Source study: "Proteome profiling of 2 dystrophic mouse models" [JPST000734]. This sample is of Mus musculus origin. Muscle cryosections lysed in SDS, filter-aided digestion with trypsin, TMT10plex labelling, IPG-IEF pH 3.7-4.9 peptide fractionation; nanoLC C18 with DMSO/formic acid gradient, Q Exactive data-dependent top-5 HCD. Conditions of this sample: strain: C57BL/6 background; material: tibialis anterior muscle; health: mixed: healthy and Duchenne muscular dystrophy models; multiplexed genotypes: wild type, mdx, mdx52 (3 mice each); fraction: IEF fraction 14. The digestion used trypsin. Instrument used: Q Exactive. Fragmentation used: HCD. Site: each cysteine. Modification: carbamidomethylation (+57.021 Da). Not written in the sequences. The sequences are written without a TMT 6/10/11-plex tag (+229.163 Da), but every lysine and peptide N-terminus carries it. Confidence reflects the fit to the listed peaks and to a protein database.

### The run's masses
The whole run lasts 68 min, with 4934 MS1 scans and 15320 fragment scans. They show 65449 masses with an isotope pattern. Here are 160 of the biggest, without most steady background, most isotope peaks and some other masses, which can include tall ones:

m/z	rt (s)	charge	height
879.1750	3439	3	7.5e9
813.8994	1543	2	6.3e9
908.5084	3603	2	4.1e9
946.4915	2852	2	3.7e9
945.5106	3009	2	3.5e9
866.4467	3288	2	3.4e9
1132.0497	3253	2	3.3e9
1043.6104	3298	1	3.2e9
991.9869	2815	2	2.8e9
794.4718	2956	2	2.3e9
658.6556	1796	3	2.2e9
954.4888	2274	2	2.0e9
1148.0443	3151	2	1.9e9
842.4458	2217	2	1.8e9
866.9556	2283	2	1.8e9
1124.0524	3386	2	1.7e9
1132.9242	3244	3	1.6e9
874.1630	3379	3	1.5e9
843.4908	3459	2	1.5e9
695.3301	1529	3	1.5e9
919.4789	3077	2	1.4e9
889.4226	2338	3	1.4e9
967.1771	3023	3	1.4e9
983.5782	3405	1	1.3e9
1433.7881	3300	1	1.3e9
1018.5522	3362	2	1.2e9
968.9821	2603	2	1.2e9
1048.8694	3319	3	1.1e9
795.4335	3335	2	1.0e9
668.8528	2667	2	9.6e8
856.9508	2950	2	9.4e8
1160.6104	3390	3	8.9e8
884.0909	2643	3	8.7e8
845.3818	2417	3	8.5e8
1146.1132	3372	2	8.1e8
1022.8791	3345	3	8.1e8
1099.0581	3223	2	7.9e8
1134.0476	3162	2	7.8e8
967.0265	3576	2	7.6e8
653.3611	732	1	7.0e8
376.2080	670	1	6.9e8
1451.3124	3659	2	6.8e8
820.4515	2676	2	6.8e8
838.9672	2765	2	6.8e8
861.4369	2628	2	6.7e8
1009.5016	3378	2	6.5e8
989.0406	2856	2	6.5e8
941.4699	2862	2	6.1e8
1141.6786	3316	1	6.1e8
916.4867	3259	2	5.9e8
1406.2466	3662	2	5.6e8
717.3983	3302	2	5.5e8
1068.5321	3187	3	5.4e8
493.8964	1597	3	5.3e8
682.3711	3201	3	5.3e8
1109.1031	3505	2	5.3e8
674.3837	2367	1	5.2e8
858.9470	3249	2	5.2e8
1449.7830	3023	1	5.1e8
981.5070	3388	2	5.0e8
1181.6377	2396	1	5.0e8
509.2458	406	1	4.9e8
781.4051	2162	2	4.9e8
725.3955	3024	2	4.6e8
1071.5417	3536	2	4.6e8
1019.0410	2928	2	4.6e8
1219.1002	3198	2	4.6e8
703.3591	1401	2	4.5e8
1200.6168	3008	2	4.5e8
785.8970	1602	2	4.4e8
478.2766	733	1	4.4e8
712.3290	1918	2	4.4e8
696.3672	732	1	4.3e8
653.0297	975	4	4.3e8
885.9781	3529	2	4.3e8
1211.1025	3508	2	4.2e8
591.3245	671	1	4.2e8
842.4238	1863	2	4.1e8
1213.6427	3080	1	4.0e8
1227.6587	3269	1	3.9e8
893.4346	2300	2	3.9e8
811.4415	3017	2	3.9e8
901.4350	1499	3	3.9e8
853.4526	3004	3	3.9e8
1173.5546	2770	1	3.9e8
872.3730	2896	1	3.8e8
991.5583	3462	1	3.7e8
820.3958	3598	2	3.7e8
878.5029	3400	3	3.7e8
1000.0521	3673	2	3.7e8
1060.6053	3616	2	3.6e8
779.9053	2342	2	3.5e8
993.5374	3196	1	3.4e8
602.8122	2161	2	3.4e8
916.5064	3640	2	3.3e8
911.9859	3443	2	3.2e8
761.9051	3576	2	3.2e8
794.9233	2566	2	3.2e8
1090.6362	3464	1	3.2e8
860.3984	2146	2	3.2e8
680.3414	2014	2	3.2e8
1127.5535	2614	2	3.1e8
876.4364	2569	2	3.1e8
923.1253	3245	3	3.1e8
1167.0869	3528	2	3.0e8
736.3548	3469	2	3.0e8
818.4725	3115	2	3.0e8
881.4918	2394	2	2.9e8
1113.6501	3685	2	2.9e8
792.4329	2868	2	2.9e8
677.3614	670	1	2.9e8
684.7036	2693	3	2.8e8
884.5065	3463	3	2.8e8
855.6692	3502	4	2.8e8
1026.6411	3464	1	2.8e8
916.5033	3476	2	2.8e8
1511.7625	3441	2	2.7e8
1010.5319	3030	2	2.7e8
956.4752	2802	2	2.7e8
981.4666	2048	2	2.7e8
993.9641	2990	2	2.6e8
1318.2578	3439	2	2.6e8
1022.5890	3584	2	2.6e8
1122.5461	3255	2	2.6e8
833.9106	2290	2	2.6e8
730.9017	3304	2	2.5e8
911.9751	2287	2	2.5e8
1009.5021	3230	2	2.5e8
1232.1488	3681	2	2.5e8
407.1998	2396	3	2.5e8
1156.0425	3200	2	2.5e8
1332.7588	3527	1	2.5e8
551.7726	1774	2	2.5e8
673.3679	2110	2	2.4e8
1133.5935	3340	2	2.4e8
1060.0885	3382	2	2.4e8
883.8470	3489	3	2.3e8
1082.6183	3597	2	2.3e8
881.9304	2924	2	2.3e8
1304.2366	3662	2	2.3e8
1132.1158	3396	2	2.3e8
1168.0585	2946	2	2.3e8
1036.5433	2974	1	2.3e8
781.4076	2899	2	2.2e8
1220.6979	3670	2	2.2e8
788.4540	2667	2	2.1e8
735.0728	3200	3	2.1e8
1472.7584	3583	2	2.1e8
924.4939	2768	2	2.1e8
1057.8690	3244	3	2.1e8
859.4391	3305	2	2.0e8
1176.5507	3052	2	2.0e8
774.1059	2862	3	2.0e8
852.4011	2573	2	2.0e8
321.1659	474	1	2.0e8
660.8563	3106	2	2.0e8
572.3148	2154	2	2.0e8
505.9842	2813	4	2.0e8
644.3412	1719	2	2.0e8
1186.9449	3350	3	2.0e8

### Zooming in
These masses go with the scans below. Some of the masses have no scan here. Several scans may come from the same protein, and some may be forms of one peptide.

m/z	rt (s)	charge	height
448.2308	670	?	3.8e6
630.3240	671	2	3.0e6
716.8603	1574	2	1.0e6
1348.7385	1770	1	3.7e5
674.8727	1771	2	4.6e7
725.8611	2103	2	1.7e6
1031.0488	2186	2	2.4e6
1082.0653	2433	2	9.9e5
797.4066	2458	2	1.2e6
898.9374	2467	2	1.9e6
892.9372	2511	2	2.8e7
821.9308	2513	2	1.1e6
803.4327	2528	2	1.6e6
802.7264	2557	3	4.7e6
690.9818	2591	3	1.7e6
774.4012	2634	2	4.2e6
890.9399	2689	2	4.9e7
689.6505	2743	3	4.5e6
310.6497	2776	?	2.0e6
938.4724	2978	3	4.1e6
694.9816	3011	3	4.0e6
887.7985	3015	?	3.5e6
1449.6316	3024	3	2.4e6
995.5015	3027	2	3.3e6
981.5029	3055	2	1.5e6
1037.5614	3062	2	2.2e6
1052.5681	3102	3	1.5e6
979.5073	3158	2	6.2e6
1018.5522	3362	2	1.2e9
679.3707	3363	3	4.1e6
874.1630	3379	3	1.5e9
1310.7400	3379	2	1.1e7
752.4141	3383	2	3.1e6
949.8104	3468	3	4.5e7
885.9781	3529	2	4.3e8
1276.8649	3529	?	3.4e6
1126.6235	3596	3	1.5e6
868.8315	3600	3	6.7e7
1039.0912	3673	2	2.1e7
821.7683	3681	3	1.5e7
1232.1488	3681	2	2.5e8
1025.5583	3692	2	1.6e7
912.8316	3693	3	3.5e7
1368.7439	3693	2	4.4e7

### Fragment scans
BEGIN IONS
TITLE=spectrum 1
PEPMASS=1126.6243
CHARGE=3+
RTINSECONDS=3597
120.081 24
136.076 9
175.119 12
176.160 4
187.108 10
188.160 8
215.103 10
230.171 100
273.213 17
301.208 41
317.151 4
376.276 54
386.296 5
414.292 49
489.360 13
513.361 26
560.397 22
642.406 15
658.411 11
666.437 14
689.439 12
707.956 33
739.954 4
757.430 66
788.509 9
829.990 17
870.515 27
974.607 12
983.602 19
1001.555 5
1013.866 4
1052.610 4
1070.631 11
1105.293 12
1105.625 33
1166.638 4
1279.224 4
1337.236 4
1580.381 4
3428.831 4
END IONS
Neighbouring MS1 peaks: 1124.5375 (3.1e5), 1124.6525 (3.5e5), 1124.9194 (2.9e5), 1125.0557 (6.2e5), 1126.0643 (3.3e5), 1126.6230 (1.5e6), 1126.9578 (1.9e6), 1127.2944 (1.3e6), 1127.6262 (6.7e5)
Ranked matches:
1. ALVEDIISLEEVDEDM(+15.99)KSVVEALK: secure, 99%
Source protein: Ribosome-recycling factor, mitochondrial (Mrrf, Q9D6S7)
Annotation:
y1: 376.28
y2: 489.36
y3: 560.40
y4: 689.44
y5: 788.51
y7: 974.61
y8^2: 666.44
y9^2: 739.95
b1: 301.21
b2: 414.29
b3: 513.36
b4: 642.41
b5: 757.43
b6: 870.52
b7: 983.60
b8: 1070.63
y9-64^2: 707.96
b8-18: 1052.61
a1: 273.21
a2: 386.30
precursor-64^3: 1105.29
internal SV: 187.11
internal VD: 215.10
whole tag: 230.17
precursor-64^3+i: 1105.63

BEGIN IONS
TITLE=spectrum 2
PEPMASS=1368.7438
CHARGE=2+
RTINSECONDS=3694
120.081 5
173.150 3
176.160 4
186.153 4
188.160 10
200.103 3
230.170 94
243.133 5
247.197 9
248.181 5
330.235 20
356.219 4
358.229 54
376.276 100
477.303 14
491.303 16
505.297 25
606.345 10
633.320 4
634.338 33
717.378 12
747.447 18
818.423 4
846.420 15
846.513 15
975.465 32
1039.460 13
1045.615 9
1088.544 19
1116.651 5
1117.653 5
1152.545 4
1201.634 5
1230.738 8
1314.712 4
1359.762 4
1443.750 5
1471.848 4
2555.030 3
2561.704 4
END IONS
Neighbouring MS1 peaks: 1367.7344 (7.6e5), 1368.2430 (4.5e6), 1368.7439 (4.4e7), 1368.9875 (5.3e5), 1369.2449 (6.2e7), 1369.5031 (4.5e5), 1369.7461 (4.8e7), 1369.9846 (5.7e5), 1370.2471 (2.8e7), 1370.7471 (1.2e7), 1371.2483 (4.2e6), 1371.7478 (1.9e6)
Ranked matches:
1. QFEM(+15.99)EELILELAAQVLE(+14.02)DK: probable, 90%
Source protein: Calsequestrin-1 (Casq1, O09165)
Annotation:
y1: 376.28
y2: 491.30
y4: 747.45
y5: 846.51
y7: 1045.62
y8: 1116.65
y11: 1471.85
b1: 358.23
b2: 505.30
b3: 634.34
b6: 1039.46
b7: 1152.55
b4-64: 717.38
b5-64: 846.42
b6-64: 975.47
b7-64: 1088.54
b8-64: 1201.63
b9-64: 1314.71
b10-64: 1443.75
a1: 330.24
a2: 477.30
a3: 606.35
internal AQ: 200.10
internal EL: 243.13
internal ELI: 356.22
immonium F: 120.08
whole tag: 230.17
y8+i: 1117.65

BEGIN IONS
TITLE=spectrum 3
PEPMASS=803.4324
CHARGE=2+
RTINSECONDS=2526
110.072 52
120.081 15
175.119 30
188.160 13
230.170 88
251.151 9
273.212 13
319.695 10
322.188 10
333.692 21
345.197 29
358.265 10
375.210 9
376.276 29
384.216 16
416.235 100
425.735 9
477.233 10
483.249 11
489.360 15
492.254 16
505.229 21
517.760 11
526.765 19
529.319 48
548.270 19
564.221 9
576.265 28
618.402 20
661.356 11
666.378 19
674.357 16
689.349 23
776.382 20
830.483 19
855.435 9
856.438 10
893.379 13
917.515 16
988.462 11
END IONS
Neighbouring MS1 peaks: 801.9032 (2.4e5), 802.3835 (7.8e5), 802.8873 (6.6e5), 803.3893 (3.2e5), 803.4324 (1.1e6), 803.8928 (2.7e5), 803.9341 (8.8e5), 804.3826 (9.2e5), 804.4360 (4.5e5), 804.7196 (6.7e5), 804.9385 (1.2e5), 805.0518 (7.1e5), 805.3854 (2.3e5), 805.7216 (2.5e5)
Ranked matches:
1. DCALSPDELK: secure, 99%
Source protein: Mitochondrial Rho GTPase 1 (Rhot1, Q8BG51)
Annotation:
y1: 376.28
y2: 489.36
y3: 618.40
y5: 830.48
y6: 917.52
b1: 345.20
b2: 505.23
b3: 576.27
b4: 689.35
b5: 776.38
b7: 988.46
y1-18: 358.27
a2: 477.23
a3: 548.27
a4: 661.36
whole tag: 230.17

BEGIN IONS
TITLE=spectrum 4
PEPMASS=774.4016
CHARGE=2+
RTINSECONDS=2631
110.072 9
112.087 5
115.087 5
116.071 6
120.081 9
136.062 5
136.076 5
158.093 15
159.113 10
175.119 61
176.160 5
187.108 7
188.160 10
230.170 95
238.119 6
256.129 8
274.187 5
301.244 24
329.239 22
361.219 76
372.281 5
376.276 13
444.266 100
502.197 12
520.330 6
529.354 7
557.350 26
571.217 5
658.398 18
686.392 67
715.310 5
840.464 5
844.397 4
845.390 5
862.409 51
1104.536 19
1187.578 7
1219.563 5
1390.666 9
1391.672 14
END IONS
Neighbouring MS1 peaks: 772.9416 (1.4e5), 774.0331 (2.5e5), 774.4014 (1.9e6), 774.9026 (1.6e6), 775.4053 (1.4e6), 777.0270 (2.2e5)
Ranked matches:
1. VDLEPGTMDSVR: secure, 99%
Source protein: Tubulin beta-4B chain (Tubb4b, P68372) (or a close relative)
Annotation:
y1: 175.12
y2: 274.19
y3: 361.22
y8: 862.41
y10: 1104.54
y11: 1219.56
b1: 329.24
b2: 444.27
b3: 557.35
b4: 686.39
b6: 840.46
b9: 1187.58
y1-17: 158.09
y8-18: 844.40
y8-17: 845.39
a1: 301.24
a3: 529.35
a4: 658.40
internal SV-28: 159.11
internal SV: 187.11
internal PGT-18: 238.12
internal PGT: 256.13
internal PGTMD: 502.20
immonium R-17: 112.09
whole tag: 230.17

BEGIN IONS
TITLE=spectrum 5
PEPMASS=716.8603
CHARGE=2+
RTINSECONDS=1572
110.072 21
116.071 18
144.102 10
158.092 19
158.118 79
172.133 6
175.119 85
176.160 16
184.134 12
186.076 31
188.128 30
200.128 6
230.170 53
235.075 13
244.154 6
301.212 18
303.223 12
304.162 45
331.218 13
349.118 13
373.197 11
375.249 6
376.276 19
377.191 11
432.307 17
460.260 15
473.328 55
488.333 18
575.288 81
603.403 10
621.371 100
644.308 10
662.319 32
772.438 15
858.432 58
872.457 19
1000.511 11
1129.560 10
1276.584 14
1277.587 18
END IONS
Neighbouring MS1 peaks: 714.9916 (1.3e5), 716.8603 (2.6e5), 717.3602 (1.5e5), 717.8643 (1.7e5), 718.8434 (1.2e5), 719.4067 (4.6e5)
Ranked matches:
1. TEDSPLQEER: secure, 99%
Source protein: Zinc finger FYVE domain-containing protein 26 (Zfyve26, Q5DU37)
Annotation:
y1: 175.12
y2: 304.16
y7: 858.43
b1: 331.22
b2: 460.26
b3: 575.29
b4: 662.32
b6: 872.46
b7: 1000.51
b8: 1129.56
y1-17: 158.09
b4-18: 644.31
a1: 303.22
whole tag: 230.17

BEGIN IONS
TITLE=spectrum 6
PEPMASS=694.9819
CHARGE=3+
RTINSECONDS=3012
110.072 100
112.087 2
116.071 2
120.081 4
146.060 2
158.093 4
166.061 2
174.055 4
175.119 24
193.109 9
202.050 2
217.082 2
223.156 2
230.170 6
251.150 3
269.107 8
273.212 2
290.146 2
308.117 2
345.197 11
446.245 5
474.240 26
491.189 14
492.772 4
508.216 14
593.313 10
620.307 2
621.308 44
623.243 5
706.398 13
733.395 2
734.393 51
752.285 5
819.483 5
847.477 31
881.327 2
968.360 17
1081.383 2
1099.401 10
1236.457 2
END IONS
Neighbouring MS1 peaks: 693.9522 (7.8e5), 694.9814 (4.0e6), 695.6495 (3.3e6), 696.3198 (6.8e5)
Ranked matches:
1. DEFLLHMSEEDW(+31.99)DR: probable, 90%
Source protein: (3R)-3-hydroxyacyl-CoA dehydrogenase (Hsd17b8, P50171)
Annotation:
y1: 175.12
y2: 290.15
y3: 508.22
y4: 623.24
y5: 752.29
y6: 881.33
y7: 968.36
y8: 1099.40
y9: 1236.46
b1: 345.20
b2: 474.24
b3: 621.31
b4: 734.39
b5: 847.48
b6^2: 492.77
y1-17: 158.09
y3-17: 491.19
y8-18: 1081.38
a2: 446.25
a3: 593.31
a4: 706.40
a5: 819.48
internal SE: 217.08
internal LH-28: 223.16
internal LH: 251.15
internal HM: 269.11
immonium H: 110.07
immonium R-17: 112.09
immonium F: 120.08
whole tag: 230.17

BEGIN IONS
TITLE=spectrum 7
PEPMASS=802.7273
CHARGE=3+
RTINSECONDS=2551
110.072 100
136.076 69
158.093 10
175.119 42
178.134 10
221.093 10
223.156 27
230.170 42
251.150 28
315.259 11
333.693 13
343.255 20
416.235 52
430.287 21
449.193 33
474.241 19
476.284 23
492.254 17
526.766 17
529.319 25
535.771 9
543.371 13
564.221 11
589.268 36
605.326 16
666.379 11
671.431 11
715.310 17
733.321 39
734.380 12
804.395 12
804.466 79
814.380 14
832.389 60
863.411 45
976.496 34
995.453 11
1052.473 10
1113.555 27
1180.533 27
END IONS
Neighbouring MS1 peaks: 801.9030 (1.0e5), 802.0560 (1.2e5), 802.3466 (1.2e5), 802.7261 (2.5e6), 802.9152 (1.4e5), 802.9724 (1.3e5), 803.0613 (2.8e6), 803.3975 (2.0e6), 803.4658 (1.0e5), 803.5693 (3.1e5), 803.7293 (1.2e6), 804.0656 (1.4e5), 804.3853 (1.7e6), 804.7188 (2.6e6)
Ranked matches:
1. EDDGSVYGQIHIEEESTIR: secure, 99%
Source protein: Synemin (Synm, Q70IV5)
Annotation:
y1: 175.12
y4: 476.28
y5: 605.33
y7: 863.41
y8: 976.50
y9: 1113.56
b2: 474.24
b3: 589.27
b5: 733.32
b6: 832.39
b7: 995.45
b8: 1052.47
b9: 1180.53
y1-17: 158.09
b5-18: 715.31
b6-18: 814.38
a6: 804.40
internal YG: 221.09
internal IH-28: 223.16
internal IH: 251.15
immonium H: 110.07
immonium Y: 136.08
whole tag: 230.17

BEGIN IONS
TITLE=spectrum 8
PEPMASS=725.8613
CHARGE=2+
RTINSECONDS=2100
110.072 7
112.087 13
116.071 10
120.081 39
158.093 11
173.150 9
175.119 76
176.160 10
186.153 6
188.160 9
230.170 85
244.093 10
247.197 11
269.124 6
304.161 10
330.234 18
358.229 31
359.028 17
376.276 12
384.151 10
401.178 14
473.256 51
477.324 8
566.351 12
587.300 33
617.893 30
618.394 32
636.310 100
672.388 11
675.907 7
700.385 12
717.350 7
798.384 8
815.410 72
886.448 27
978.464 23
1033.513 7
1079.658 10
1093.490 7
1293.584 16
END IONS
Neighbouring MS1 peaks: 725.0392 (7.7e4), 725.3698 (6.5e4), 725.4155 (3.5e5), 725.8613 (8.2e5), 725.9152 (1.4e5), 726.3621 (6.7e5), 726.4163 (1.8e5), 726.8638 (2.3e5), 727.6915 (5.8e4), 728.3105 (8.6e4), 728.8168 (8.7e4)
Ranked matches:
1. QDNLDAFNER: secure, 99%
Source protein: Striatin-interacting protein 1 (Strip1, Q8C079)
Annotation:
y1: 175.12
y2: 304.16
y5: 636.31
y8: 978.46
y9: 1093.49
b1: 358.23
b2: 473.26
b3: 587.30
b4: 700.39
b5: 815.41
b6: 886.45
b7: 1033.51
y1-17: 158.09
y3-17: 401.18
b5-17: 798.38
a1: 330.23
a4: 672.39
precursor-17^2: 717.35
internal NE: 244.09
immonium R-17: 112.09
immonium F: 120.08
whole tag: 230.17

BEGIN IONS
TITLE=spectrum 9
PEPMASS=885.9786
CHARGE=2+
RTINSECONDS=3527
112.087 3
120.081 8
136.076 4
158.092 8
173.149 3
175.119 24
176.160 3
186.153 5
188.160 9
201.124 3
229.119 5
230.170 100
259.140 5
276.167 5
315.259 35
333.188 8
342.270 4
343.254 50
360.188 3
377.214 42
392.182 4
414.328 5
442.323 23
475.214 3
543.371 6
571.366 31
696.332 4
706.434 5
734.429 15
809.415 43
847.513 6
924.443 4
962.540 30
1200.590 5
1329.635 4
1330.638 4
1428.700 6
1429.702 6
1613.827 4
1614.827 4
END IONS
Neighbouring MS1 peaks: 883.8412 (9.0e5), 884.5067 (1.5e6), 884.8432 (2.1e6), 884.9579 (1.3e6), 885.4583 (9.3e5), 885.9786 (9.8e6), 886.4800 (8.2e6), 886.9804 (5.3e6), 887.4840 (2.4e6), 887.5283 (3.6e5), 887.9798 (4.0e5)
Ranked matches:
1. IVEYLDIGFDTTR: secure, 99%
Source protein: Collagen alpha-3(VI) chain (Col6a3, E9PWQ3)
Annotation:
y1: 175.12
y2: 276.17
y3: 377.21
y6: 696.33
y7: 809.42
y8: 924.44
y10: 1200.59
y11: 1329.64
y12: 1428.70
b1: 343.25
b2: 442.32
b3: 571.37
b4: 734.43
b5: 847.51
b6: 962.54
y1-17: 158.09
y2-17: 259.14
y3-17: 360.19
y4-17: 475.21
a1: 315.26
a2: 414.33
a3: 543.37
a4: 706.43
internal VE-28: 201.12
internal VE: 229.12
internal VEY: 392.18
immonium R-17: 112.09
immonium F: 120.08
immonium Y: 136.08
whole tag: 230.17
y11+i: 1330.64
y12+i: 1429.70

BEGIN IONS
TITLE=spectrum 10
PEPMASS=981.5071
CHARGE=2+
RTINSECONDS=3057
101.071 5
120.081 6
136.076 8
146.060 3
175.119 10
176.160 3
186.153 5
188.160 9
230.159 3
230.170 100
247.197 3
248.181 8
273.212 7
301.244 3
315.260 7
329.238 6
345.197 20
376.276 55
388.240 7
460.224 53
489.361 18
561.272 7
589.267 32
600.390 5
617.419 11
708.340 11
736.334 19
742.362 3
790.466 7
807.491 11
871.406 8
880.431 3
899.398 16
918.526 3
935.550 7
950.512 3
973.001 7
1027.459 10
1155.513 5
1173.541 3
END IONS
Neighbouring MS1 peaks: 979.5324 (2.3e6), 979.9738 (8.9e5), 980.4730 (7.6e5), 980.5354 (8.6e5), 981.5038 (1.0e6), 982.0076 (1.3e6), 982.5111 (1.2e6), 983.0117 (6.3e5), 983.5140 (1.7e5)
Ranked matches:
1. DDEFYQQW(+3.99)QLK: probable, 90%
Source protein: Alpha-ketoglutarate-dependent dioxygenase FTO (Fto, Q8BGW1)
Annotation:
y1: 376.28
y2: 489.36
y3: 617.42
y4: 807.49
y5: 935.55
b1: 345.20
b2: 460.22
b3: 589.27
b4: 736.33
b5: 899.40
b6: 1027.46
b7: 1155.51
y3-17: 600.39
y4-17: 790.47
y5-17: 918.53
a3: 561.27
a4: 708.34
a5: 871.41
immonium Q: 101.07
immonium F: 120.08
immonium Y: 136.08
whole tag: 230.17

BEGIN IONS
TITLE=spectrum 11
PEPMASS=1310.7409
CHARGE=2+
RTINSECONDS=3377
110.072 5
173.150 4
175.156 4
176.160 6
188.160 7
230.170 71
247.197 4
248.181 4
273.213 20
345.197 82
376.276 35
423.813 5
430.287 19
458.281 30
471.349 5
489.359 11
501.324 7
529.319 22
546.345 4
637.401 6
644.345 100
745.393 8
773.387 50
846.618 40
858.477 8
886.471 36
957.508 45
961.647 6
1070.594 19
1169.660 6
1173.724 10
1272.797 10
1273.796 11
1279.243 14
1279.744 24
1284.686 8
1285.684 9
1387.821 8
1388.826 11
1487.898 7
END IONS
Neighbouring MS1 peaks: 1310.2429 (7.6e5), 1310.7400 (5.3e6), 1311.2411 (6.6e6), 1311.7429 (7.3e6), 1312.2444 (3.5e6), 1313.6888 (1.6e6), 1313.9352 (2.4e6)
Ranked matches:
1. DLADELALVDVM(+15.99)EDKLK: secure, 99%
Source protein: L-lactate dehydrogenase A chain (Ldha, P06151)
Annotation:
y1: 376.28
y2: 489.36
y3: 846.62
y4: 961.65
b1: 345.20
b2: 458.28
b3: 529.32
b4: 644.35
b5: 773.39
b6: 886.47
b7: 957.51
b8: 1070.59
b9: 1169.66
b10: 1284.69
y2-18: 471.35
y6-64: 1173.72
y7-64: 1272.80
y8-64: 1387.82
a2: 430.29
a3: 501.32
a5: 745.39
a6: 858.48
whole tag: 230.17
y7-64+i: 1273.80
b10+i: 1285.68
y8-64+i: 1388.83

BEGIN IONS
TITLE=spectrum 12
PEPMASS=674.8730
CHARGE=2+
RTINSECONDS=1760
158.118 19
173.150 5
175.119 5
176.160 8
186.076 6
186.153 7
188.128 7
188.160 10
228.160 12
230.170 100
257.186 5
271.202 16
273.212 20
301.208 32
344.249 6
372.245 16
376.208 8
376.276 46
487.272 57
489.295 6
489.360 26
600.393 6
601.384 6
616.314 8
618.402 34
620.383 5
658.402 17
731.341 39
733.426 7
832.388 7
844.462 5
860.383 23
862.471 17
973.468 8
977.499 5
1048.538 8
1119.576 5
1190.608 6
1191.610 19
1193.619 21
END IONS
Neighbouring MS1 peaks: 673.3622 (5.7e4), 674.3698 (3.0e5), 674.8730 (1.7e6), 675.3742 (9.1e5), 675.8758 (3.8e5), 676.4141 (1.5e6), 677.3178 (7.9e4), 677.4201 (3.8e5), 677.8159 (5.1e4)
Ranked matches:
1. AADEDELK: secure, 99%
Source protein: Collagen alpha-3(VI) chain (Col6a3, E9PWQ3)
Annotation:
y1: 376.28
y2: 489.36
y3: 618.40
y4: 733.43
y5: 862.47
y6: 977.50
y7: 1048.54
b1: 301.21
b2: 372.25
b3: 487.27
b4: 616.31
b5: 731.34
b6: 860.38
b7: 973.47
y3-18: 600.39
y5-18: 844.46
a1: 273.21
a2: 344.25
a6: 832.39
whole tag: 230.17

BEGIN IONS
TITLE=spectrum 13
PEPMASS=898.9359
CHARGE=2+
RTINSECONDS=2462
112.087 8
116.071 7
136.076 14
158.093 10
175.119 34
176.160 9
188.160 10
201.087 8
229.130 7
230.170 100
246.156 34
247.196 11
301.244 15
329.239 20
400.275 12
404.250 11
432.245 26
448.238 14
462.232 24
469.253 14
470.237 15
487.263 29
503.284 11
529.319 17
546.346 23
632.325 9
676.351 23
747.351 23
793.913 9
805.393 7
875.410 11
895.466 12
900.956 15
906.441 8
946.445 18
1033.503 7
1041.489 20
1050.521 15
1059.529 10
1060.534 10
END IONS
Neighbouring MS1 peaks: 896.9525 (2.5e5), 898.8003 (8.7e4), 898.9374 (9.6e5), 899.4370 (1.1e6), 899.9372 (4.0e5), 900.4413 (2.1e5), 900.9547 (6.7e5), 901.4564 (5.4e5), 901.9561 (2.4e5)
Ranked matches:
1. W(+15.99)AEDQALYAEEAR: probable, 90%
Source protein: Synemin (Synm, Q70IV5)
Annotation:
y1: 175.12
y2: 246.16
y9: 1050.52
b1: 432.25
b2: 503.28
b3: 632.33
b4: 747.35
b5: 875.41
b6: 946.45
b7: 1059.53
y1-17: 158.09
y2-17: 229.13
y9-17: 1033.50
a1: 404.25
immonium R-17: 112.09
immonium Y: 136.08
whole tag: 230.17
b7+i: 1060.53

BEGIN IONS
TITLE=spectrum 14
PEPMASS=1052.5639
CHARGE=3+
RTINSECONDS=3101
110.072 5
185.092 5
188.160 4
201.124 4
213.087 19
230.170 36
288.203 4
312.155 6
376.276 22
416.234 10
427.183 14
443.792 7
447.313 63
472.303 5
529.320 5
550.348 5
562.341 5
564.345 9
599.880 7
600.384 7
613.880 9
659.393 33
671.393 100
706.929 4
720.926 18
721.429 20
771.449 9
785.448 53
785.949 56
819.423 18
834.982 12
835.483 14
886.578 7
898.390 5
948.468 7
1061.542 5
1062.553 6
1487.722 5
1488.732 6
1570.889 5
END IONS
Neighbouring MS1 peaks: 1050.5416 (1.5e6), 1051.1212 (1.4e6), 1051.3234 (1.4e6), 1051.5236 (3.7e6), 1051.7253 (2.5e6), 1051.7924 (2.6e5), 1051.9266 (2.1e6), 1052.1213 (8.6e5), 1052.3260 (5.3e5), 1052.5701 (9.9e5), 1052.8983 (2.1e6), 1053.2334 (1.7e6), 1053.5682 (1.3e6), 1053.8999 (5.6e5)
Ranked matches:
1. GELKGPSVDVEVPDVDLECPDAK: secure, 99%
Source protein: AHNAK nucleoprotein (Ahnak, E9Q616)
Annotation:
y1: 376.28
y2: 447.31
y3: 562.34
y4: 659.39
y5: 819.42
y6: 948.47
y7: 1061.54
y11: 1487.72
b2: 416.23
b3: 529.32
b4: 886.58
b4^2: 443.79
b5^2: 472.30
b7^2: 564.35
b8^2: 613.88
b9^2: 671.39
b10^2: 720.93
b11^2: 785.45
b12^2: 834.98
internal PS: 185.09
internal PD: 213.09
internal VPD: 312.16
internal PDVD: 427.18
whole tag: 230.17
b10^2+i: 721.43
b11^2+i: 785.95
b12^2+i: 835.48
y7+i: 1062.55
y11+i: 1488.73

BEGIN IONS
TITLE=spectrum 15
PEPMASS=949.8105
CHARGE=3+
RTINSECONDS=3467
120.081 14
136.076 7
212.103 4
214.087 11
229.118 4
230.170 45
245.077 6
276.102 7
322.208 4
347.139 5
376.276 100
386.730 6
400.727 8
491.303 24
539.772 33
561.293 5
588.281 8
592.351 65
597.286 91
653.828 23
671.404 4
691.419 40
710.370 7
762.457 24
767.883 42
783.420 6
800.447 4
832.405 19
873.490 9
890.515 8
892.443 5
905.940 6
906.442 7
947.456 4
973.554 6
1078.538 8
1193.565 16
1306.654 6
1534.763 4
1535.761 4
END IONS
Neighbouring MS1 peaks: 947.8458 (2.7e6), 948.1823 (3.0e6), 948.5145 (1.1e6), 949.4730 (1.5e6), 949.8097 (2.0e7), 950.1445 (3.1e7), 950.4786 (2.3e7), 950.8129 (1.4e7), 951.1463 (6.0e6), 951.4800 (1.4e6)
Ranked matches:
1. VRGEEYDDLLDEFM(+15.99)QAVTDK: secure, 99%
Source protein: NADP-dependent malic enzyme, mitochondrial (Me3, Q8BMF3)
Annotation:
y1: 376.28
y2: 491.30
y3: 592.35
y4: 691.42
y5: 762.46
y6: 890.52
b4: 671.40
b5: 800.45
b5^2: 400.73
b7: 1078.54
b7^2: 539.77
b8: 1193.57
b8^2: 597.29
b9: 1306.65
b9^2: 653.83
b10^2: 710.37
b11: 1534.76
b11^2: 767.88
b12^2: 832.41
b13^2: 905.94
y6-17: 873.49
y7-64: 973.55
b5-17: 783.42
b8-18^2: 588.28
internal DL: 229.12
internal DE: 245.08
internal M(+15.99)Q: 276.10
internal M(+15.99)QA: 347.14
immonium F: 120.08
immonium Y: 136.08
whole tag: 230.17
b13^2+i: 906.44
b11+i: 1535.76

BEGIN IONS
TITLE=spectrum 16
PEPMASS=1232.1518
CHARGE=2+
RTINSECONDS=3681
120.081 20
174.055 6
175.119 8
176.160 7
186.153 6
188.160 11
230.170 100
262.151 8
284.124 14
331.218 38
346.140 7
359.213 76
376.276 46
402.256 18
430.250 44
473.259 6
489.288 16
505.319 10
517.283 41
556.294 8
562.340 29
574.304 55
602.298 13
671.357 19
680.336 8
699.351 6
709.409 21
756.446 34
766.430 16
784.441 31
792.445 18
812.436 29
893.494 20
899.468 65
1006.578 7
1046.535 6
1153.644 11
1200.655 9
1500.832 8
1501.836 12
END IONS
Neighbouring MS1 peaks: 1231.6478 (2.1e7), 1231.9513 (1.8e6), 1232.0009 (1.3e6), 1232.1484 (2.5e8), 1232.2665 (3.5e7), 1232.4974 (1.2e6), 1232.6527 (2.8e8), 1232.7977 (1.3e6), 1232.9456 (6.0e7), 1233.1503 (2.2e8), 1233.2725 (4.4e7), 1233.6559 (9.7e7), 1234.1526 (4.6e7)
Ranked matches:
1. EASGPIN(+0.98)FTVFLTM(+15.99)FGEK: secure, 99%
Source protein: Myosin regulatory light chain 11 (Myl11, P97457)
Annotation:
y1: 376.28
y2: 505.32
y3: 562.34
y4: 709.41
b1: 359.21
b2: 430.25
b3: 517.28
b4: 574.30
b5: 671.36
b6: 784.44
b7: 899.47
b8: 1046.54
y5-64: 792.45
y6-64: 893.49
y7-64: 1006.58
y8-64: 1153.64
y11-64: 1500.83
b4-18: 556.29
b6-18: 766.43
a1: 331.22
a2: 402.26
a3: 489.29
a6: 756.45
immonium F: 120.08
whole tag: 230.17
y11-64+i: 1501.84

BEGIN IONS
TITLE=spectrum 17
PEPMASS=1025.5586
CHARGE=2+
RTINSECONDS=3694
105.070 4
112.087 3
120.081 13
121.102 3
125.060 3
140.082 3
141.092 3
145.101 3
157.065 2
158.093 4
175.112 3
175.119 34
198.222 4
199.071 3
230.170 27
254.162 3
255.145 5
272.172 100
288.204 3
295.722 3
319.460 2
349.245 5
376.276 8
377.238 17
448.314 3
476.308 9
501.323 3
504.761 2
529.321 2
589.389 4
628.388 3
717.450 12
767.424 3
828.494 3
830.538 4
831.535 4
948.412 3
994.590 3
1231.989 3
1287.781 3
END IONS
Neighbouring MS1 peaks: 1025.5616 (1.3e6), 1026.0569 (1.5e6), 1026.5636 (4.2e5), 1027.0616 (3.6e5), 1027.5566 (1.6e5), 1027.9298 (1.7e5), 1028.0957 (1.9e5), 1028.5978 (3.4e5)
Ranked matches:
1. FVLQLLELFDSEDPR: secure, 99%
Source protein: Serine/threonine-protein phosphatase 2A 56 kDa regulatory subunit gamma isoform (Ppp2r5c, Q60996) (or a close relative)
Annotation:
y1: 175.12
y2: 272.17
b1: 377.24
b2: 476.31
b3: 589.39
b4: 717.45
b5: 830.54
y1-17: 158.09
y2-18: 254.16
y2-17: 255.15
a1: 349.25
a2: 448.31
immonium R-17: 112.09
immonium F: 120.08
whole tag: 230.17

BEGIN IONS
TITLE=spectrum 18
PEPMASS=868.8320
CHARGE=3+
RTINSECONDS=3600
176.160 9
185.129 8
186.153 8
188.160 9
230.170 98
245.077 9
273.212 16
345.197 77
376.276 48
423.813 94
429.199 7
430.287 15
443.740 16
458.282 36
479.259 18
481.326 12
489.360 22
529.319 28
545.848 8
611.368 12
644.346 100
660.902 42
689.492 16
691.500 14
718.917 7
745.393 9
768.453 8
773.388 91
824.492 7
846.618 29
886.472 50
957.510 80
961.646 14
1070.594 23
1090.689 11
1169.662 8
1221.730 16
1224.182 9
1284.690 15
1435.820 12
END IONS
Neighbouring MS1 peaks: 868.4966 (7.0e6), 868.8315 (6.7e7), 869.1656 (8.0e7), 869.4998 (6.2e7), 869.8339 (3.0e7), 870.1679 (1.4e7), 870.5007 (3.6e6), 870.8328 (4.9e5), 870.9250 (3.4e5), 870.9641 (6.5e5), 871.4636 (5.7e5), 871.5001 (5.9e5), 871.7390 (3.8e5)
Relative to scan 11, the neutral mass is about 15.99 Da lighter. Recurring here: scan 11's b7, b8, b9, b10, y1, y2, y3 and y4.
Ranked matches:
1. DLADELALVDVMEDKLK: secure, 99%
Source protein: L-lactate dehydrogenase A chain (Ldha, P06151)
Annotation:
y1: 376.28
y2: 489.36
y3: 846.62
y3^2: 423.81
y4: 961.65
y4^2: 481.33
y5: 1090.69
y5^2: 545.85
y6: 1221.73
y6^2: 611.37
y7^2: 660.90
y8: 1435.82
y10^2: 824.49
b1: 345.20
b2: 458.28
b3: 529.32
b4: 644.35
b5: 773.39
b6: 886.47
b7: 957.51
b8: 1070.59
b9: 1169.66
b10: 1284.69
a2: 430.29
a5: 745.39
internal LA: 185.13
internal DE: 245.08
internal LADE: 429.20
whole tag: 230.17

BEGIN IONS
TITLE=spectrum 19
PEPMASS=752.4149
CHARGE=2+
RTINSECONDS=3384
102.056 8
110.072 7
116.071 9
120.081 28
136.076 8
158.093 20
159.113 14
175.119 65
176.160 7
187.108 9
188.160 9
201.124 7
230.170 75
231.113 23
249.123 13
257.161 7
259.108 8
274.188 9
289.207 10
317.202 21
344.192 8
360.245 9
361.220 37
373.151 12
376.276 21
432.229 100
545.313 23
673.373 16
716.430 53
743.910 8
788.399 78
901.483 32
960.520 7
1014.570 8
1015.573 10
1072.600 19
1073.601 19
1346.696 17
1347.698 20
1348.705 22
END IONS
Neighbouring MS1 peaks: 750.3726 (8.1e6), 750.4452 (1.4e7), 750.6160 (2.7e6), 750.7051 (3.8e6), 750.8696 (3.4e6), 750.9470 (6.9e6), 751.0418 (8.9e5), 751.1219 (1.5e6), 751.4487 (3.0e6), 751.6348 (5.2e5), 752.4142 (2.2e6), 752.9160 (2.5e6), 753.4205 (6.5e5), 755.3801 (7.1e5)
Ranked matches:
1. SDIQDLLESVR: secure, 99%
Source protein: Cytospin-A (Specc1l, Q2KN98)
Annotation:
y1: 175.12
y2: 274.19
y3: 361.22
y6: 716.43
y9: 1072.60
b1: 317.20
b2: 432.23
b3: 545.31
b4: 673.37
b5: 788.40
b6: 901.48
b7: 1014.57
y1-17: 158.09
y2-17: 257.16
y3-17: 344.19
a1: 289.21
internal SV-28: 159.11
internal SV: 187.11
immonium E: 102.06
whole tag: 230.17
b7+i: 1015.57
y9+i: 1073.60

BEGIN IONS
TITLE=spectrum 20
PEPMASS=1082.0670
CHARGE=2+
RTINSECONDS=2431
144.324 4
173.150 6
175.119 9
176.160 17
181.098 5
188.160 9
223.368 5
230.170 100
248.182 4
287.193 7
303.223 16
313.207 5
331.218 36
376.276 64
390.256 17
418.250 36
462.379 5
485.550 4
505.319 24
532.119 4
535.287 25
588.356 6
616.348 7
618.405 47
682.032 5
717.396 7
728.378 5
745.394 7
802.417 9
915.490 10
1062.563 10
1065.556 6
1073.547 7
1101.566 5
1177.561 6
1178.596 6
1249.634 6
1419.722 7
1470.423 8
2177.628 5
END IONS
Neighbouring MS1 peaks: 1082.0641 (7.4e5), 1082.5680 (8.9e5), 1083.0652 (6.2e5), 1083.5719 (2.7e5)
Ranked matches:
1. TSPTEGLADNTNDLEK: secure, 99%
Source protein: Calcium-transporting ATPase (Atp2b3, Q0VF55)
Annotation:
y1: 376.28
y2: 505.32
y3: 618.41
y7: 1062.56
b1: 331.22
b2: 418.25
b4: 616.35
b5: 745.39
b6: 802.42
b7: 915.49
b9: 1101.57
a1: 303.22
a2: 390.26
a4: 588.36
a5: 717.40
precursor-17^2: 1073.55
whole tag: 230.17

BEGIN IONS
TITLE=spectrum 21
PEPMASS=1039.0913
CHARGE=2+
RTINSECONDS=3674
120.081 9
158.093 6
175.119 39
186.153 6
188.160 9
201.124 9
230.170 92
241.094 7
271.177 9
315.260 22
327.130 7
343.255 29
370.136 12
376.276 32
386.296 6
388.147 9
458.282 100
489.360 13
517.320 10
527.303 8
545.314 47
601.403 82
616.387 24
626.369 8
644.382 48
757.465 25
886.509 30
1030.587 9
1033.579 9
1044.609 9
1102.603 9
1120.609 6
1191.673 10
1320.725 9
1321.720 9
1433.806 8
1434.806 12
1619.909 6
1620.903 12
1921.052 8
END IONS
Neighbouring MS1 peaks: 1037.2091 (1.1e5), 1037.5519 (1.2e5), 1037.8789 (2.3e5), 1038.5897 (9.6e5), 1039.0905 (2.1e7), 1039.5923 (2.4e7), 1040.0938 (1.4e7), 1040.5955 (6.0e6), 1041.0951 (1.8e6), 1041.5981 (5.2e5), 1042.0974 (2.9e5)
Ranked matches:
1. LDSVIEFSIQDSLLIR: secure, 99%
Source protein: Adenylate kinase 2, mitochondrial (Ak2, Q9WTP6)
Annotation:
y1: 175.12
y5: 601.40
y9: 1044.61
y10: 1191.67
y11: 1320.73
y12: 1433.81
y14: 1619.91
b1: 343.26
b2: 458.28
b3: 545.31
b4: 644.38
b5: 757.47
b6: 886.51
b7: 1033.58
b8: 1120.61
y1-17: 158.09
y2-17: 271.18
b3-18: 527.30
b4-18: 626.37
b8-18: 1102.60
a1: 315.26
a3: 517.32
a4: 616.39
precursor-17^2: 1030.59
internal SI: 201.12
immonium F: 120.08
whole tag: 230.17
y11+i: 1321.72
y12+i: 1434.81
y14+i: 1620.90

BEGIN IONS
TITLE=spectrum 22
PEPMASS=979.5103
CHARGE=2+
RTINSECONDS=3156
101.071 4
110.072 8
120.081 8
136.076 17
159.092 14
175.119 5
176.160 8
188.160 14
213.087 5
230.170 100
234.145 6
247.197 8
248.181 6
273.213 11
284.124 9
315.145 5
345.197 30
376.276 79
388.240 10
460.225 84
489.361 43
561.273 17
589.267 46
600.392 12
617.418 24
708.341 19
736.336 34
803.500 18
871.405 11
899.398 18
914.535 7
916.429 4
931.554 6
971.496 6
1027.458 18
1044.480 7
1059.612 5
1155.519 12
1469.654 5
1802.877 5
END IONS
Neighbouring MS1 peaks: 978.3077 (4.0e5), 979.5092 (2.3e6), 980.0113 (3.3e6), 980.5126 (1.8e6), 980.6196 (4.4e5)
Against scan 10, the neutral mass is about 3.99 Da lighter. The peaks in common include scan 10's b3, b4, b5, b6, b7, y1, y2 and y3. Moved by the same mass: that scan's y4 to 803.50, y5 to 931.55.
Ranked matches:
1. DDEFYQQWQLK: secure, 99%
Source protein: Alpha-ketoglutarate-dependent dioxygenase FTO (Fto, Q8BGW1)
Annotation:
y1: 376.28
y2: 489.36
y3: 617.42
y4: 803.50
y5: 931.55
y6: 1059.61
b1: 345.20
b2: 460.23
b3: 589.27
b4: 736.34
b5: 899.40
b6: 1027.46
b7: 1155.52
b9: 1469.65
y3-17: 600.39
y5-17: 914.54
a3: 561.27
a4: 708.34
a5: 871.41
internal QW: 315.15
immonium Q: 101.07
immonium F: 120.08
immonium Y: 136.08
immonium W: 159.09
whole tag: 230.17

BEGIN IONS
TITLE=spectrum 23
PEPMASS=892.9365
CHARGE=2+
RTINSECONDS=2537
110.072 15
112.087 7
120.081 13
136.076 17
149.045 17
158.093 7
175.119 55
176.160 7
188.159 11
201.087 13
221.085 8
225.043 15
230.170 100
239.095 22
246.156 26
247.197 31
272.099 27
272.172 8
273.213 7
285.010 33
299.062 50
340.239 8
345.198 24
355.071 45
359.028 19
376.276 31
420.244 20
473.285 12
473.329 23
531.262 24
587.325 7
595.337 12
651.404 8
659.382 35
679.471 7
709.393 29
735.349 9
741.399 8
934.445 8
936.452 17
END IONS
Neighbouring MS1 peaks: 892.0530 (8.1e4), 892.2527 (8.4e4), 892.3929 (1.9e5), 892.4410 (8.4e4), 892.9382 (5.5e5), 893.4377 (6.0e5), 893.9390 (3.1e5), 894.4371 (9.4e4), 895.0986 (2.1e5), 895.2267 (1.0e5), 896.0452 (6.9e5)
Ranked matches:
1. W(+3.99)AEDQALYAEEAR: uncertain, 40%
2. something else: uncertain, 60%
Source protein: Synemin (Synm, Q70IV5), if the peptide is right
Annotation:
y1: 175.12
y2: 246.16
b1: 420.24
b4: 735.35
b6: 934.45
y1-17: 158.09
immonium R-17: 112.09
immonium Y: 136.08
whole tag: 230.17

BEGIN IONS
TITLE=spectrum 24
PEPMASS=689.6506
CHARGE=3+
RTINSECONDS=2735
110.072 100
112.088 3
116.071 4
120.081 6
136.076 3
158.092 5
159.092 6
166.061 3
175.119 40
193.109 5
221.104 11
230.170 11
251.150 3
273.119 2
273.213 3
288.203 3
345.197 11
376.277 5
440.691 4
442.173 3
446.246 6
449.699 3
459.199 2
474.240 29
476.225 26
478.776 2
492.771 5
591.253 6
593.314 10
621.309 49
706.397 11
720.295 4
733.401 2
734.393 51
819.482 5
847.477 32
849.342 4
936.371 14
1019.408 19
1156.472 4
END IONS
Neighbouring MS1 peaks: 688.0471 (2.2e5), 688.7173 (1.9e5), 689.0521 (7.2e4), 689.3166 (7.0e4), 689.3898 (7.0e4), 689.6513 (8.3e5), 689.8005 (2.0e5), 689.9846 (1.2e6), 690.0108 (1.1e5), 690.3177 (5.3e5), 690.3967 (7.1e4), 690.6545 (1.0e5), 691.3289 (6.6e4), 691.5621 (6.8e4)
Relative to scan 6, this peptide measures about 15.99 Da lighter. Recurring here: scan 6's b1, b2, b3, b4, b5, b6^2 and y1.
Ranked matches:
1. DEFLLHM(+15.99)SEEDWDR: secure, 99%
Source protein: (3R)-3-hydroxyacyl-CoA dehydrogenase (Hsd17b8, P50171)
Annotation:
y1: 175.12
y3: 476.23
y4: 591.25
y5: 720.30
y6: 849.34
y7: 936.37
b1: 345.20
b2: 474.24
b3: 621.31
b4: 734.39
b5: 847.48
b6^2: 492.77
y1-17: 158.09
y2-17: 273.12
y3-17: 459.20
y8-64: 1019.41
y9-64: 1156.47
a2: 446.25
a3: 593.31
a4: 706.40
a5: 819.48
internal LH: 251.15
immonium H: 110.07
immonium R-17: 112.09
immonium F: 120.08
immonium W: 159.09
whole tag: 230.17

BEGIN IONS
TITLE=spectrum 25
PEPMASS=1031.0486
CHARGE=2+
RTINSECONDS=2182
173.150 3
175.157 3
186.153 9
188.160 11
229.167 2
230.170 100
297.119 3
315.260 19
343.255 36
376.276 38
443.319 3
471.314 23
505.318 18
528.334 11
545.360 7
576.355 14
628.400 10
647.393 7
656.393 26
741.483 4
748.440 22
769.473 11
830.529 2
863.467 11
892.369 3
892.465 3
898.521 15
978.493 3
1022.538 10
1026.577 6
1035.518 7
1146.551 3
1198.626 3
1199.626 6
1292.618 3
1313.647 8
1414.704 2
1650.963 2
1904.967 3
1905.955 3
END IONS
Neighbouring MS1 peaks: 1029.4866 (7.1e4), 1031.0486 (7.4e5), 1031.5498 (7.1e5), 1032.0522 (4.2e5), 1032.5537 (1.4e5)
Ranked matches:
1. LQGQLEQGDDTAAEK: secure, 99%
Source protein: ATP-binding cassette sub-family F member 1 (Abcf1, Q6P542)
Annotation:
y1: 376.28
y2: 505.32
y3: 576.36
y4: 647.39
y5: 748.44
y6: 863.47
y7: 978.49
y8: 1035.52
y10: 1292.62
b1: 343.26
b2: 471.31
b3: 528.33
b4: 656.39
b5: 769.47
b6: 898.52
b7: 1026.58
b9: 1198.63
b10: 1313.65
b11: 1414.70
y9-17: 1146.55
a1: 315.26
a2: 443.32
a4: 628.40
a5: 741.48
precursor-17^2: 1022.54
whole tag: 230.17

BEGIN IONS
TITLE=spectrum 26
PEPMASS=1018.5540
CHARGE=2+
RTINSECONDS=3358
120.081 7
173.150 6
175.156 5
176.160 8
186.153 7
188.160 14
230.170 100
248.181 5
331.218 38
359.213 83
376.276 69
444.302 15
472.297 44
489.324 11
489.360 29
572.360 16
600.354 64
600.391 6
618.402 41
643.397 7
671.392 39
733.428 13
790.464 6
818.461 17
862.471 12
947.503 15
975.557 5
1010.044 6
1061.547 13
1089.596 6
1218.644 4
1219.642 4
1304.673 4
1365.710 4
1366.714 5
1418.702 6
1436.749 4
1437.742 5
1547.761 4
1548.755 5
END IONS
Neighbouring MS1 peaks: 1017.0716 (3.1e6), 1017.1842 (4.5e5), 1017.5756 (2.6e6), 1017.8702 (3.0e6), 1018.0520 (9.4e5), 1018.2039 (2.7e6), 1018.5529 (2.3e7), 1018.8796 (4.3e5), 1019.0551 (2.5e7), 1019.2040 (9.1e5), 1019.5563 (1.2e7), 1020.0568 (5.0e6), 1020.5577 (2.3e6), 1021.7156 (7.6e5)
Ranked matches:
1. ELQAFENIEDEIK: secure, 99%
Source protein: Calsequestrin-1 (Casq1, O09165)
Annotation:
y1: 376.28
y2: 489.36
y3: 618.40
y4: 733.43
y5: 862.47
y6: 975.56
y7: 1089.60
y8: 1218.64
y9: 1365.71
y10: 1436.75
b1: 359.21
b2: 472.30
b3: 600.35
b4: 671.39
b5: 818.46
b6: 947.50
b7: 1061.55
b10: 1418.70
y3-18: 600.39
a1: 331.22
a2: 444.30
a3: 572.36
a4: 643.40
a5: 790.46
precursor-17^2: 1010.04
immonium F: 120.08
whole tag: 230.17
y8+i: 1219.64
y9+i: 1366.71
y10+i: 1437.74

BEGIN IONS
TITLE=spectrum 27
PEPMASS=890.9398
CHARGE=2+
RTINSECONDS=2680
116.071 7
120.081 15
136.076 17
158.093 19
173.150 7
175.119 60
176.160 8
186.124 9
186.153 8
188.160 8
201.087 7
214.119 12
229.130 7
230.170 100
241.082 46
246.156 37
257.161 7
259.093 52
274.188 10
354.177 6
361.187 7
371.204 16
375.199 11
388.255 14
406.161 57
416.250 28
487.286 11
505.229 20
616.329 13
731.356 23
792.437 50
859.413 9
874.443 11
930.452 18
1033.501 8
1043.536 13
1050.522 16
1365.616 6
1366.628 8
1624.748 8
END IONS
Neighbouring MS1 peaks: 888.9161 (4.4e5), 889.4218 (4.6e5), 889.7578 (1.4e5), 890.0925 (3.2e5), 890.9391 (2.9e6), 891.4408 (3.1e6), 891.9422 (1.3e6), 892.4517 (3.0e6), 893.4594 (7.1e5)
Relative to scan 13, this peptide measures about 15.99 Da lighter. Recurring here: scan 13's y1, y2 and y9. Shifted by that mass: scan 13's b1 to 416.25, b2 to 487.29, b3 to 616.33, b4 to 731.36, b5 to 859.41.
Ranked matches:
1. WAEDQALYAEEAR: secure, 99%
Source protein: Synemin (Synm, Q70IV5)
Annotation:
y1: 175.12
y2: 246.16
y3: 375.20
y9: 1050.52
y12: 1365.62
b1: 416.25
b2: 487.29
b3: 616.33
b4: 731.36
b5: 859.41
b6: 930.45
b7: 1043.54
y1-17: 158.09
y2-17: 229.13
y9-17: 1033.50
a1: 388.26
immonium Y: 136.08
whole tag: 230.17
y12+i: 1366.63

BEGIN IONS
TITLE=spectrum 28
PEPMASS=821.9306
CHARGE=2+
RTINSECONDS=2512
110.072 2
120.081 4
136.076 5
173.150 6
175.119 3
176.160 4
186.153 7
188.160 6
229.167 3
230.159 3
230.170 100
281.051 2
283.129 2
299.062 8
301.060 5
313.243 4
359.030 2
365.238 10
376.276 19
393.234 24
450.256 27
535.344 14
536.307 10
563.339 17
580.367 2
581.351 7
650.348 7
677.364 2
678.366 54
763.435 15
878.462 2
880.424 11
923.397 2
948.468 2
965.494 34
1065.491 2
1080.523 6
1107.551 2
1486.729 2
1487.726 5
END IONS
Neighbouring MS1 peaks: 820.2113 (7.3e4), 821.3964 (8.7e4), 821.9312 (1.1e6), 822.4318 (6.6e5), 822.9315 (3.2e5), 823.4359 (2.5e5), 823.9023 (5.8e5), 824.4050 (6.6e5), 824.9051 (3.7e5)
Ranked matches:
1. YGLDSDLNCK: secure, 99%
Source protein: Pigment epithelium-derived factor (Serpinf1, P97298)
Annotation:
y1: 376.28
y2: 536.31
y3: 650.35
y4: 763.44
y5: 878.46
y6: 965.49
y7: 1080.52
b1: 393.23
b2: 450.26
b3: 563.34
b4: 678.37
b6: 880.42
b8: 1107.55
y6-17: 948.47
a1: 365.24
a3: 535.34
immonium Y: 136.08
whole tag: 230.17

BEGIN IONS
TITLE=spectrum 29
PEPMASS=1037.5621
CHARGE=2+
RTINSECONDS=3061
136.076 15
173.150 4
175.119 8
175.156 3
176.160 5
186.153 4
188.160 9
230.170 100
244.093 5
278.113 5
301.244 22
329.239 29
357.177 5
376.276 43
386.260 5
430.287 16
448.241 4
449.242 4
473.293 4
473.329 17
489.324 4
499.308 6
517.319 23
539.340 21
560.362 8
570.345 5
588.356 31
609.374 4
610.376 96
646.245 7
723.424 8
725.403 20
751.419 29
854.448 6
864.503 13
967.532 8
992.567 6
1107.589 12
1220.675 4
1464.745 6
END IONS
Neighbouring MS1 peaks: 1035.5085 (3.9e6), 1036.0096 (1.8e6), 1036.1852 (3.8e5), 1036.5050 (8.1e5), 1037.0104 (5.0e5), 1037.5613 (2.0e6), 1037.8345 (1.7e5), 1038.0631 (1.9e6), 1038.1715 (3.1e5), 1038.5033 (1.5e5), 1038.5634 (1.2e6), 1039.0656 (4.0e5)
Ranked matches:
1. VTSAYLQDIEN(+0.98)AYK: secure, 99%
Source protein: NADH dehydrogenase [ubiquinone] 1 alpha subcomplex subunit 10, mitochondrial (Ndufa10, Q99LC3)
Annotation:
y1: 376.28
y2: 539.34
y3: 610.38
y4: 725.40
y5: 854.45
y6: 967.53
b1: 329.24
b2: 430.29
b3: 517.32
b4: 588.36
b5: 751.42
b6: 864.50
b7: 992.57
b8: 1107.59
b9: 1220.68
b11: 1464.75
b3-18: 499.31
b4-18: 570.35
a1: 301.24
a3: 489.32
a4: 560.36
a5: 723.42
internal QD: 244.09
internal LQD: 357.18
immonium Y: 136.08
whole tag: 230.17

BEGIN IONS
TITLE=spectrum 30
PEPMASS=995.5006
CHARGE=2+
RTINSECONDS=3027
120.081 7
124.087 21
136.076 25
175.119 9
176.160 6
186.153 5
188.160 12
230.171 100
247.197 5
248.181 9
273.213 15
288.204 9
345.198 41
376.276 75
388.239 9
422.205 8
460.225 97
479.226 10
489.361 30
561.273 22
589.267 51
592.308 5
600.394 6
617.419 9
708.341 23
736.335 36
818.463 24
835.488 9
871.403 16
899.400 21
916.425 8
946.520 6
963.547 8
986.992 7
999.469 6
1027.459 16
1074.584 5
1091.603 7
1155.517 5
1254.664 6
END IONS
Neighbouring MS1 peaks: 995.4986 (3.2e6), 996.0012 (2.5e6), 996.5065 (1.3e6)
Compared with scan 22, this peptide measures about 31.98 Da heavier. Shared peaks include that scan's b3, b4, b5, b6, b7, y1, y2 and y3. Moved by the same mass: scan 22's y4 to 835.49, y5 to 963.55, y6 to 1091.60.
Ranked matches:
1. DDEFYQQW(+31.99)QLK: probable, 90%
Source protein: Alpha-ketoglutarate-dependent dioxygenase FTO (Fto, Q8BGW1)
Annotation:
y1: 376.28
y2: 489.36
y3: 617.42
y4: 835.49
y5: 963.55
y6: 1091.60
y7: 1254.66
b1: 345.20
b2: 460.23
b3: 589.27
b4: 736.34
b5: 899.40
b6: 1027.46
b7: 1155.52
y3-17: 600.39
y4-17: 818.46
y5-17: 946.52
y6-17: 1074.58
a3: 561.27
a4: 708.34
a5: 871.40
a6: 999.47
precursor-17^2: 986.99
immonium F: 120.08
immonium Y: 136.08
whole tag: 230.17

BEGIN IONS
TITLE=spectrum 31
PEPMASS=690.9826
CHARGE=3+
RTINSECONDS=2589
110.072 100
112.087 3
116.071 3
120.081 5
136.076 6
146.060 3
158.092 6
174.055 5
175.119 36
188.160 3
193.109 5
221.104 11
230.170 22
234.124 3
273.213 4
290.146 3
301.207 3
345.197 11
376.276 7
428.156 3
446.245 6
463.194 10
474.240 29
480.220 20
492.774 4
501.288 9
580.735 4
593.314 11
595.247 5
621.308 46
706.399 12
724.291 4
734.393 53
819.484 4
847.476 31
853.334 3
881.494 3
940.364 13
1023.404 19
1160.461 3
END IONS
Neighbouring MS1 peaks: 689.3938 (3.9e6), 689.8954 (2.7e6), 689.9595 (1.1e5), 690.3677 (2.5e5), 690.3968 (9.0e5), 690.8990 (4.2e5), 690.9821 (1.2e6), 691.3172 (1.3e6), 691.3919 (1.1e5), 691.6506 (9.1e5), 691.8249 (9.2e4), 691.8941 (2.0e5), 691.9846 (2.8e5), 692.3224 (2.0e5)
Compared with scan 24, the neutral mass is about 4.00 Da heavier. Recurring here: that scan's b1, b2, b3, b4, b5, b6^2 and y1. Shifted by that mass: scan 24's y3 to 480.22, y4 to 595.25, y5 to 724.29, y6 to 853.33, y7 to 940.36.
Ranked matches:
1. DEFLLHM(+15.99)SEEDW(+3.99)DR: probable, 90%
Source protein: (3R)-3-hydroxyacyl-CoA dehydrogenase (Hsd17b8, P50171)
Annotation:
y1: 175.12
y2: 290.15
y3: 480.22
y4: 595.25
y5: 724.29
y6: 853.33
y7: 940.36
b1: 345.20
b2: 474.24
b3: 621.31
b4: 734.39
b5: 847.48
b6^2: 492.77
y1-17: 158.09
y3-17: 463.19
y8-64: 1023.40
y9-64: 1160.46
a2: 446.25
a3: 593.31
a4: 706.40
a5: 819.48
immonium H: 110.07
immonium R-17: 112.09
immonium F: 120.08
whole tag: 230.17

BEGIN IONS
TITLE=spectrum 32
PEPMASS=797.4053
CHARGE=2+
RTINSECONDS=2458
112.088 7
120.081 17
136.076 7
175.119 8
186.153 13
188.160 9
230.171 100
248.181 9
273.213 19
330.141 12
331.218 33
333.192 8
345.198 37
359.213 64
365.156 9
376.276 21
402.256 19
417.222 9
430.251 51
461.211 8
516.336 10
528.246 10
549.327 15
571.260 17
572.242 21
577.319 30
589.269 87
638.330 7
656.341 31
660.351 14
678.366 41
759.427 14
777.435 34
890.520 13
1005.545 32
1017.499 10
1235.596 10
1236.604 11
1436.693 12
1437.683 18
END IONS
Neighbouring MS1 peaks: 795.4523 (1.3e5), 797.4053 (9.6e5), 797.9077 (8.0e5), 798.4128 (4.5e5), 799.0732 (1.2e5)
Ranked matches:
1. EAFTVIDQNRDG: secure, 99%
Source protein: Myosin regulatory light chain 11 (Myl11, P97457)
Annotation:
y4: 461.21
y5: 589.27
y9: 1017.50
y11: 1235.60
b1: 359.21
b2: 430.25
b3: 577.32
b4: 678.37
b5: 777.44
b6: 890.52
b7: 1005.55
y3-17: 330.14
y5-18: 571.26
y5-17: 572.24
b4-18: 660.35
b5-18: 759.43
a1: 331.22
a2: 402.26
a3: 549.33
immonium R-17: 112.09
immonium F: 120.08
whole tag: 230.17
y11+i: 1236.60

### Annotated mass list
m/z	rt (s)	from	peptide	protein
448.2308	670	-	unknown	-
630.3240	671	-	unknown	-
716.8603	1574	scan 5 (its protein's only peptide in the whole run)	TEDSPLQEER	Zfyve26 (rests on one peptide)
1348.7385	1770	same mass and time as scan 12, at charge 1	AADEDELK	Col6a3
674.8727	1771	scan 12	AADEDELK	Col6a3
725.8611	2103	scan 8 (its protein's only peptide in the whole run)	QDNLDAFNER	Strip1 (rests on one peptide)
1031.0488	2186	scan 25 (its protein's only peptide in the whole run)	LQGQLEQGDDTAAEK	Abcf1 (rests on one peptide)
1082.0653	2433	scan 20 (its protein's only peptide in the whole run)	TSPTEGLADNTNDLEK	Atp2b3 (rests on one peptide)
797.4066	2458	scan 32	EAFTVIDQNRDG	Myl11
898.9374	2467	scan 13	W(+15.99)AEDQALYAEEAR	Synm
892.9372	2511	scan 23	W(+3.99)AEDQALYAEEAR (only a guess)	Synm, if the peptide is right
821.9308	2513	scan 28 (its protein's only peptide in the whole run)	YGLDSDLNCK	Serpinf1 (rests on one peptide)
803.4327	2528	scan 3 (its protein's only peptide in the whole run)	DCALSPDELK	Rhot1 (rests on one peptide)
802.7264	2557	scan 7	EDDGSVYGQIHIEEESTIR	Synm
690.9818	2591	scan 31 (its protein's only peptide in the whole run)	DEFLLHM(+15.99)SEEDW(+3.99)DR	Hsd17b8 (rests on one peptide)
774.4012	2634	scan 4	VDLEPGTMDSVR	Tubb4b (or a close relative)
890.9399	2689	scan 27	WAEDQALYAEEAR	Synm
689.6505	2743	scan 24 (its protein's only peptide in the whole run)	DEFLLHM(+15.99)SEEDWDR	Hsd17b8 (rests on one peptide)
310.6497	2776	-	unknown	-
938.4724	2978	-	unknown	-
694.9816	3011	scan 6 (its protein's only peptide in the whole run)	DEFLLHMSEEDW(+31.99)DR	Hsd17b8 (rests on one peptide)
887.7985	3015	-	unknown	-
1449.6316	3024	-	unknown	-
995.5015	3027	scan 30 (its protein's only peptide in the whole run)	DDEFYQQW(+31.99)QLK	Fto (rests on one peptide)
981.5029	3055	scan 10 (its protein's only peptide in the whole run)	DDEFYQQW(+3.99)QLK	Fto (rests on one peptide)
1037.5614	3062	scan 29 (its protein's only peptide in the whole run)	VTSAYLQDIEN(+0.98)AYK	Ndufa10 (rests on one peptide)
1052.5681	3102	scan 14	GELKGPSVDVEVPDVDLECPDAK	Ahnak
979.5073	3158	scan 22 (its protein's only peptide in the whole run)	DDEFYQQWQLK	Fto (rests on one peptide)
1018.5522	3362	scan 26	ELQAFENIEDEIK	Casq1
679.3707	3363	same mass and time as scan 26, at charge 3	ELQAFENIEDEIK	Casq1
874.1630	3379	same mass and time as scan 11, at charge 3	DLADELALVDVM(+15.99)EDKLK	Ldha
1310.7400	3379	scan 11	DLADELALVDVM(+15.99)EDKLK	Ldha
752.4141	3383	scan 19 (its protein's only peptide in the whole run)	SDIQDLLESVR	Specc1l (rests on one peptide)
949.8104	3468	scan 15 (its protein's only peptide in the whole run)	VRGEEYDDLLDEFM(+15.99)QAVTDK	Me3 (rests on one peptide)
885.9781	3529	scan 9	IVEYLDIGFDTTR	Col6a3
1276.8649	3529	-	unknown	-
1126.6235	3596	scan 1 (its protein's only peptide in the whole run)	ALVEDIISLEEVDEDM(+15.99)KSVVEALK	Mrrf (rests on one peptide)
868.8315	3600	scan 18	DLADELALVDVMEDKLK	Ldha
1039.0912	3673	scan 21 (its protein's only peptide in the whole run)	LDSVIEFSIQDSLLIR	Ak2 (rests on one peptide)
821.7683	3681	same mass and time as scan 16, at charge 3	EASGPIN(+0.98)FTVFLTM(+15.99)FGEK	Myl11
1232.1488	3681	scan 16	EASGPIN(+0.98)FTVFLTM(+15.99)FGEK	Myl11
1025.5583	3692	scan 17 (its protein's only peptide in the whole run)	FVLQLLELFDSEDPR	Ppp2r5c (or a close relative) (rests on one peptide)
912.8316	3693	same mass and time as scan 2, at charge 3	QFEM(+15.99)EELILELAAQVLE(+14.02)DK	Casq1
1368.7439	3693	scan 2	QFEM(+15.99)EELILELAAQVLE(+14.02)DK	Casq1

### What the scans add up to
- Scans 2 and 26: 2 peptides of Calsequestrin-1 (Casq1, O09165). These scans cover residues 84-102 and 169-181 of its 405 residues.
- Scans 7, 13 and 27: 2 peptides of Synemin (Synm, Q70IV5). These scans cover residues 53-65 and 845-863 of its 1561 residues. Scan 23 may belong here too.
- Scans 9 and 12: 2 peptides of Collagen alpha-3(VI) chain (Col6a3, E9PWQ3). These scans cover residues 585-592 and 1255-1267 of its 3284 residues.
- Scans 16 and 32: 2 peptides of Myosin regulatory light chain 11 (Myl11, P97457). These scans cover residues 32-43 and 73-90 of its 169 residues.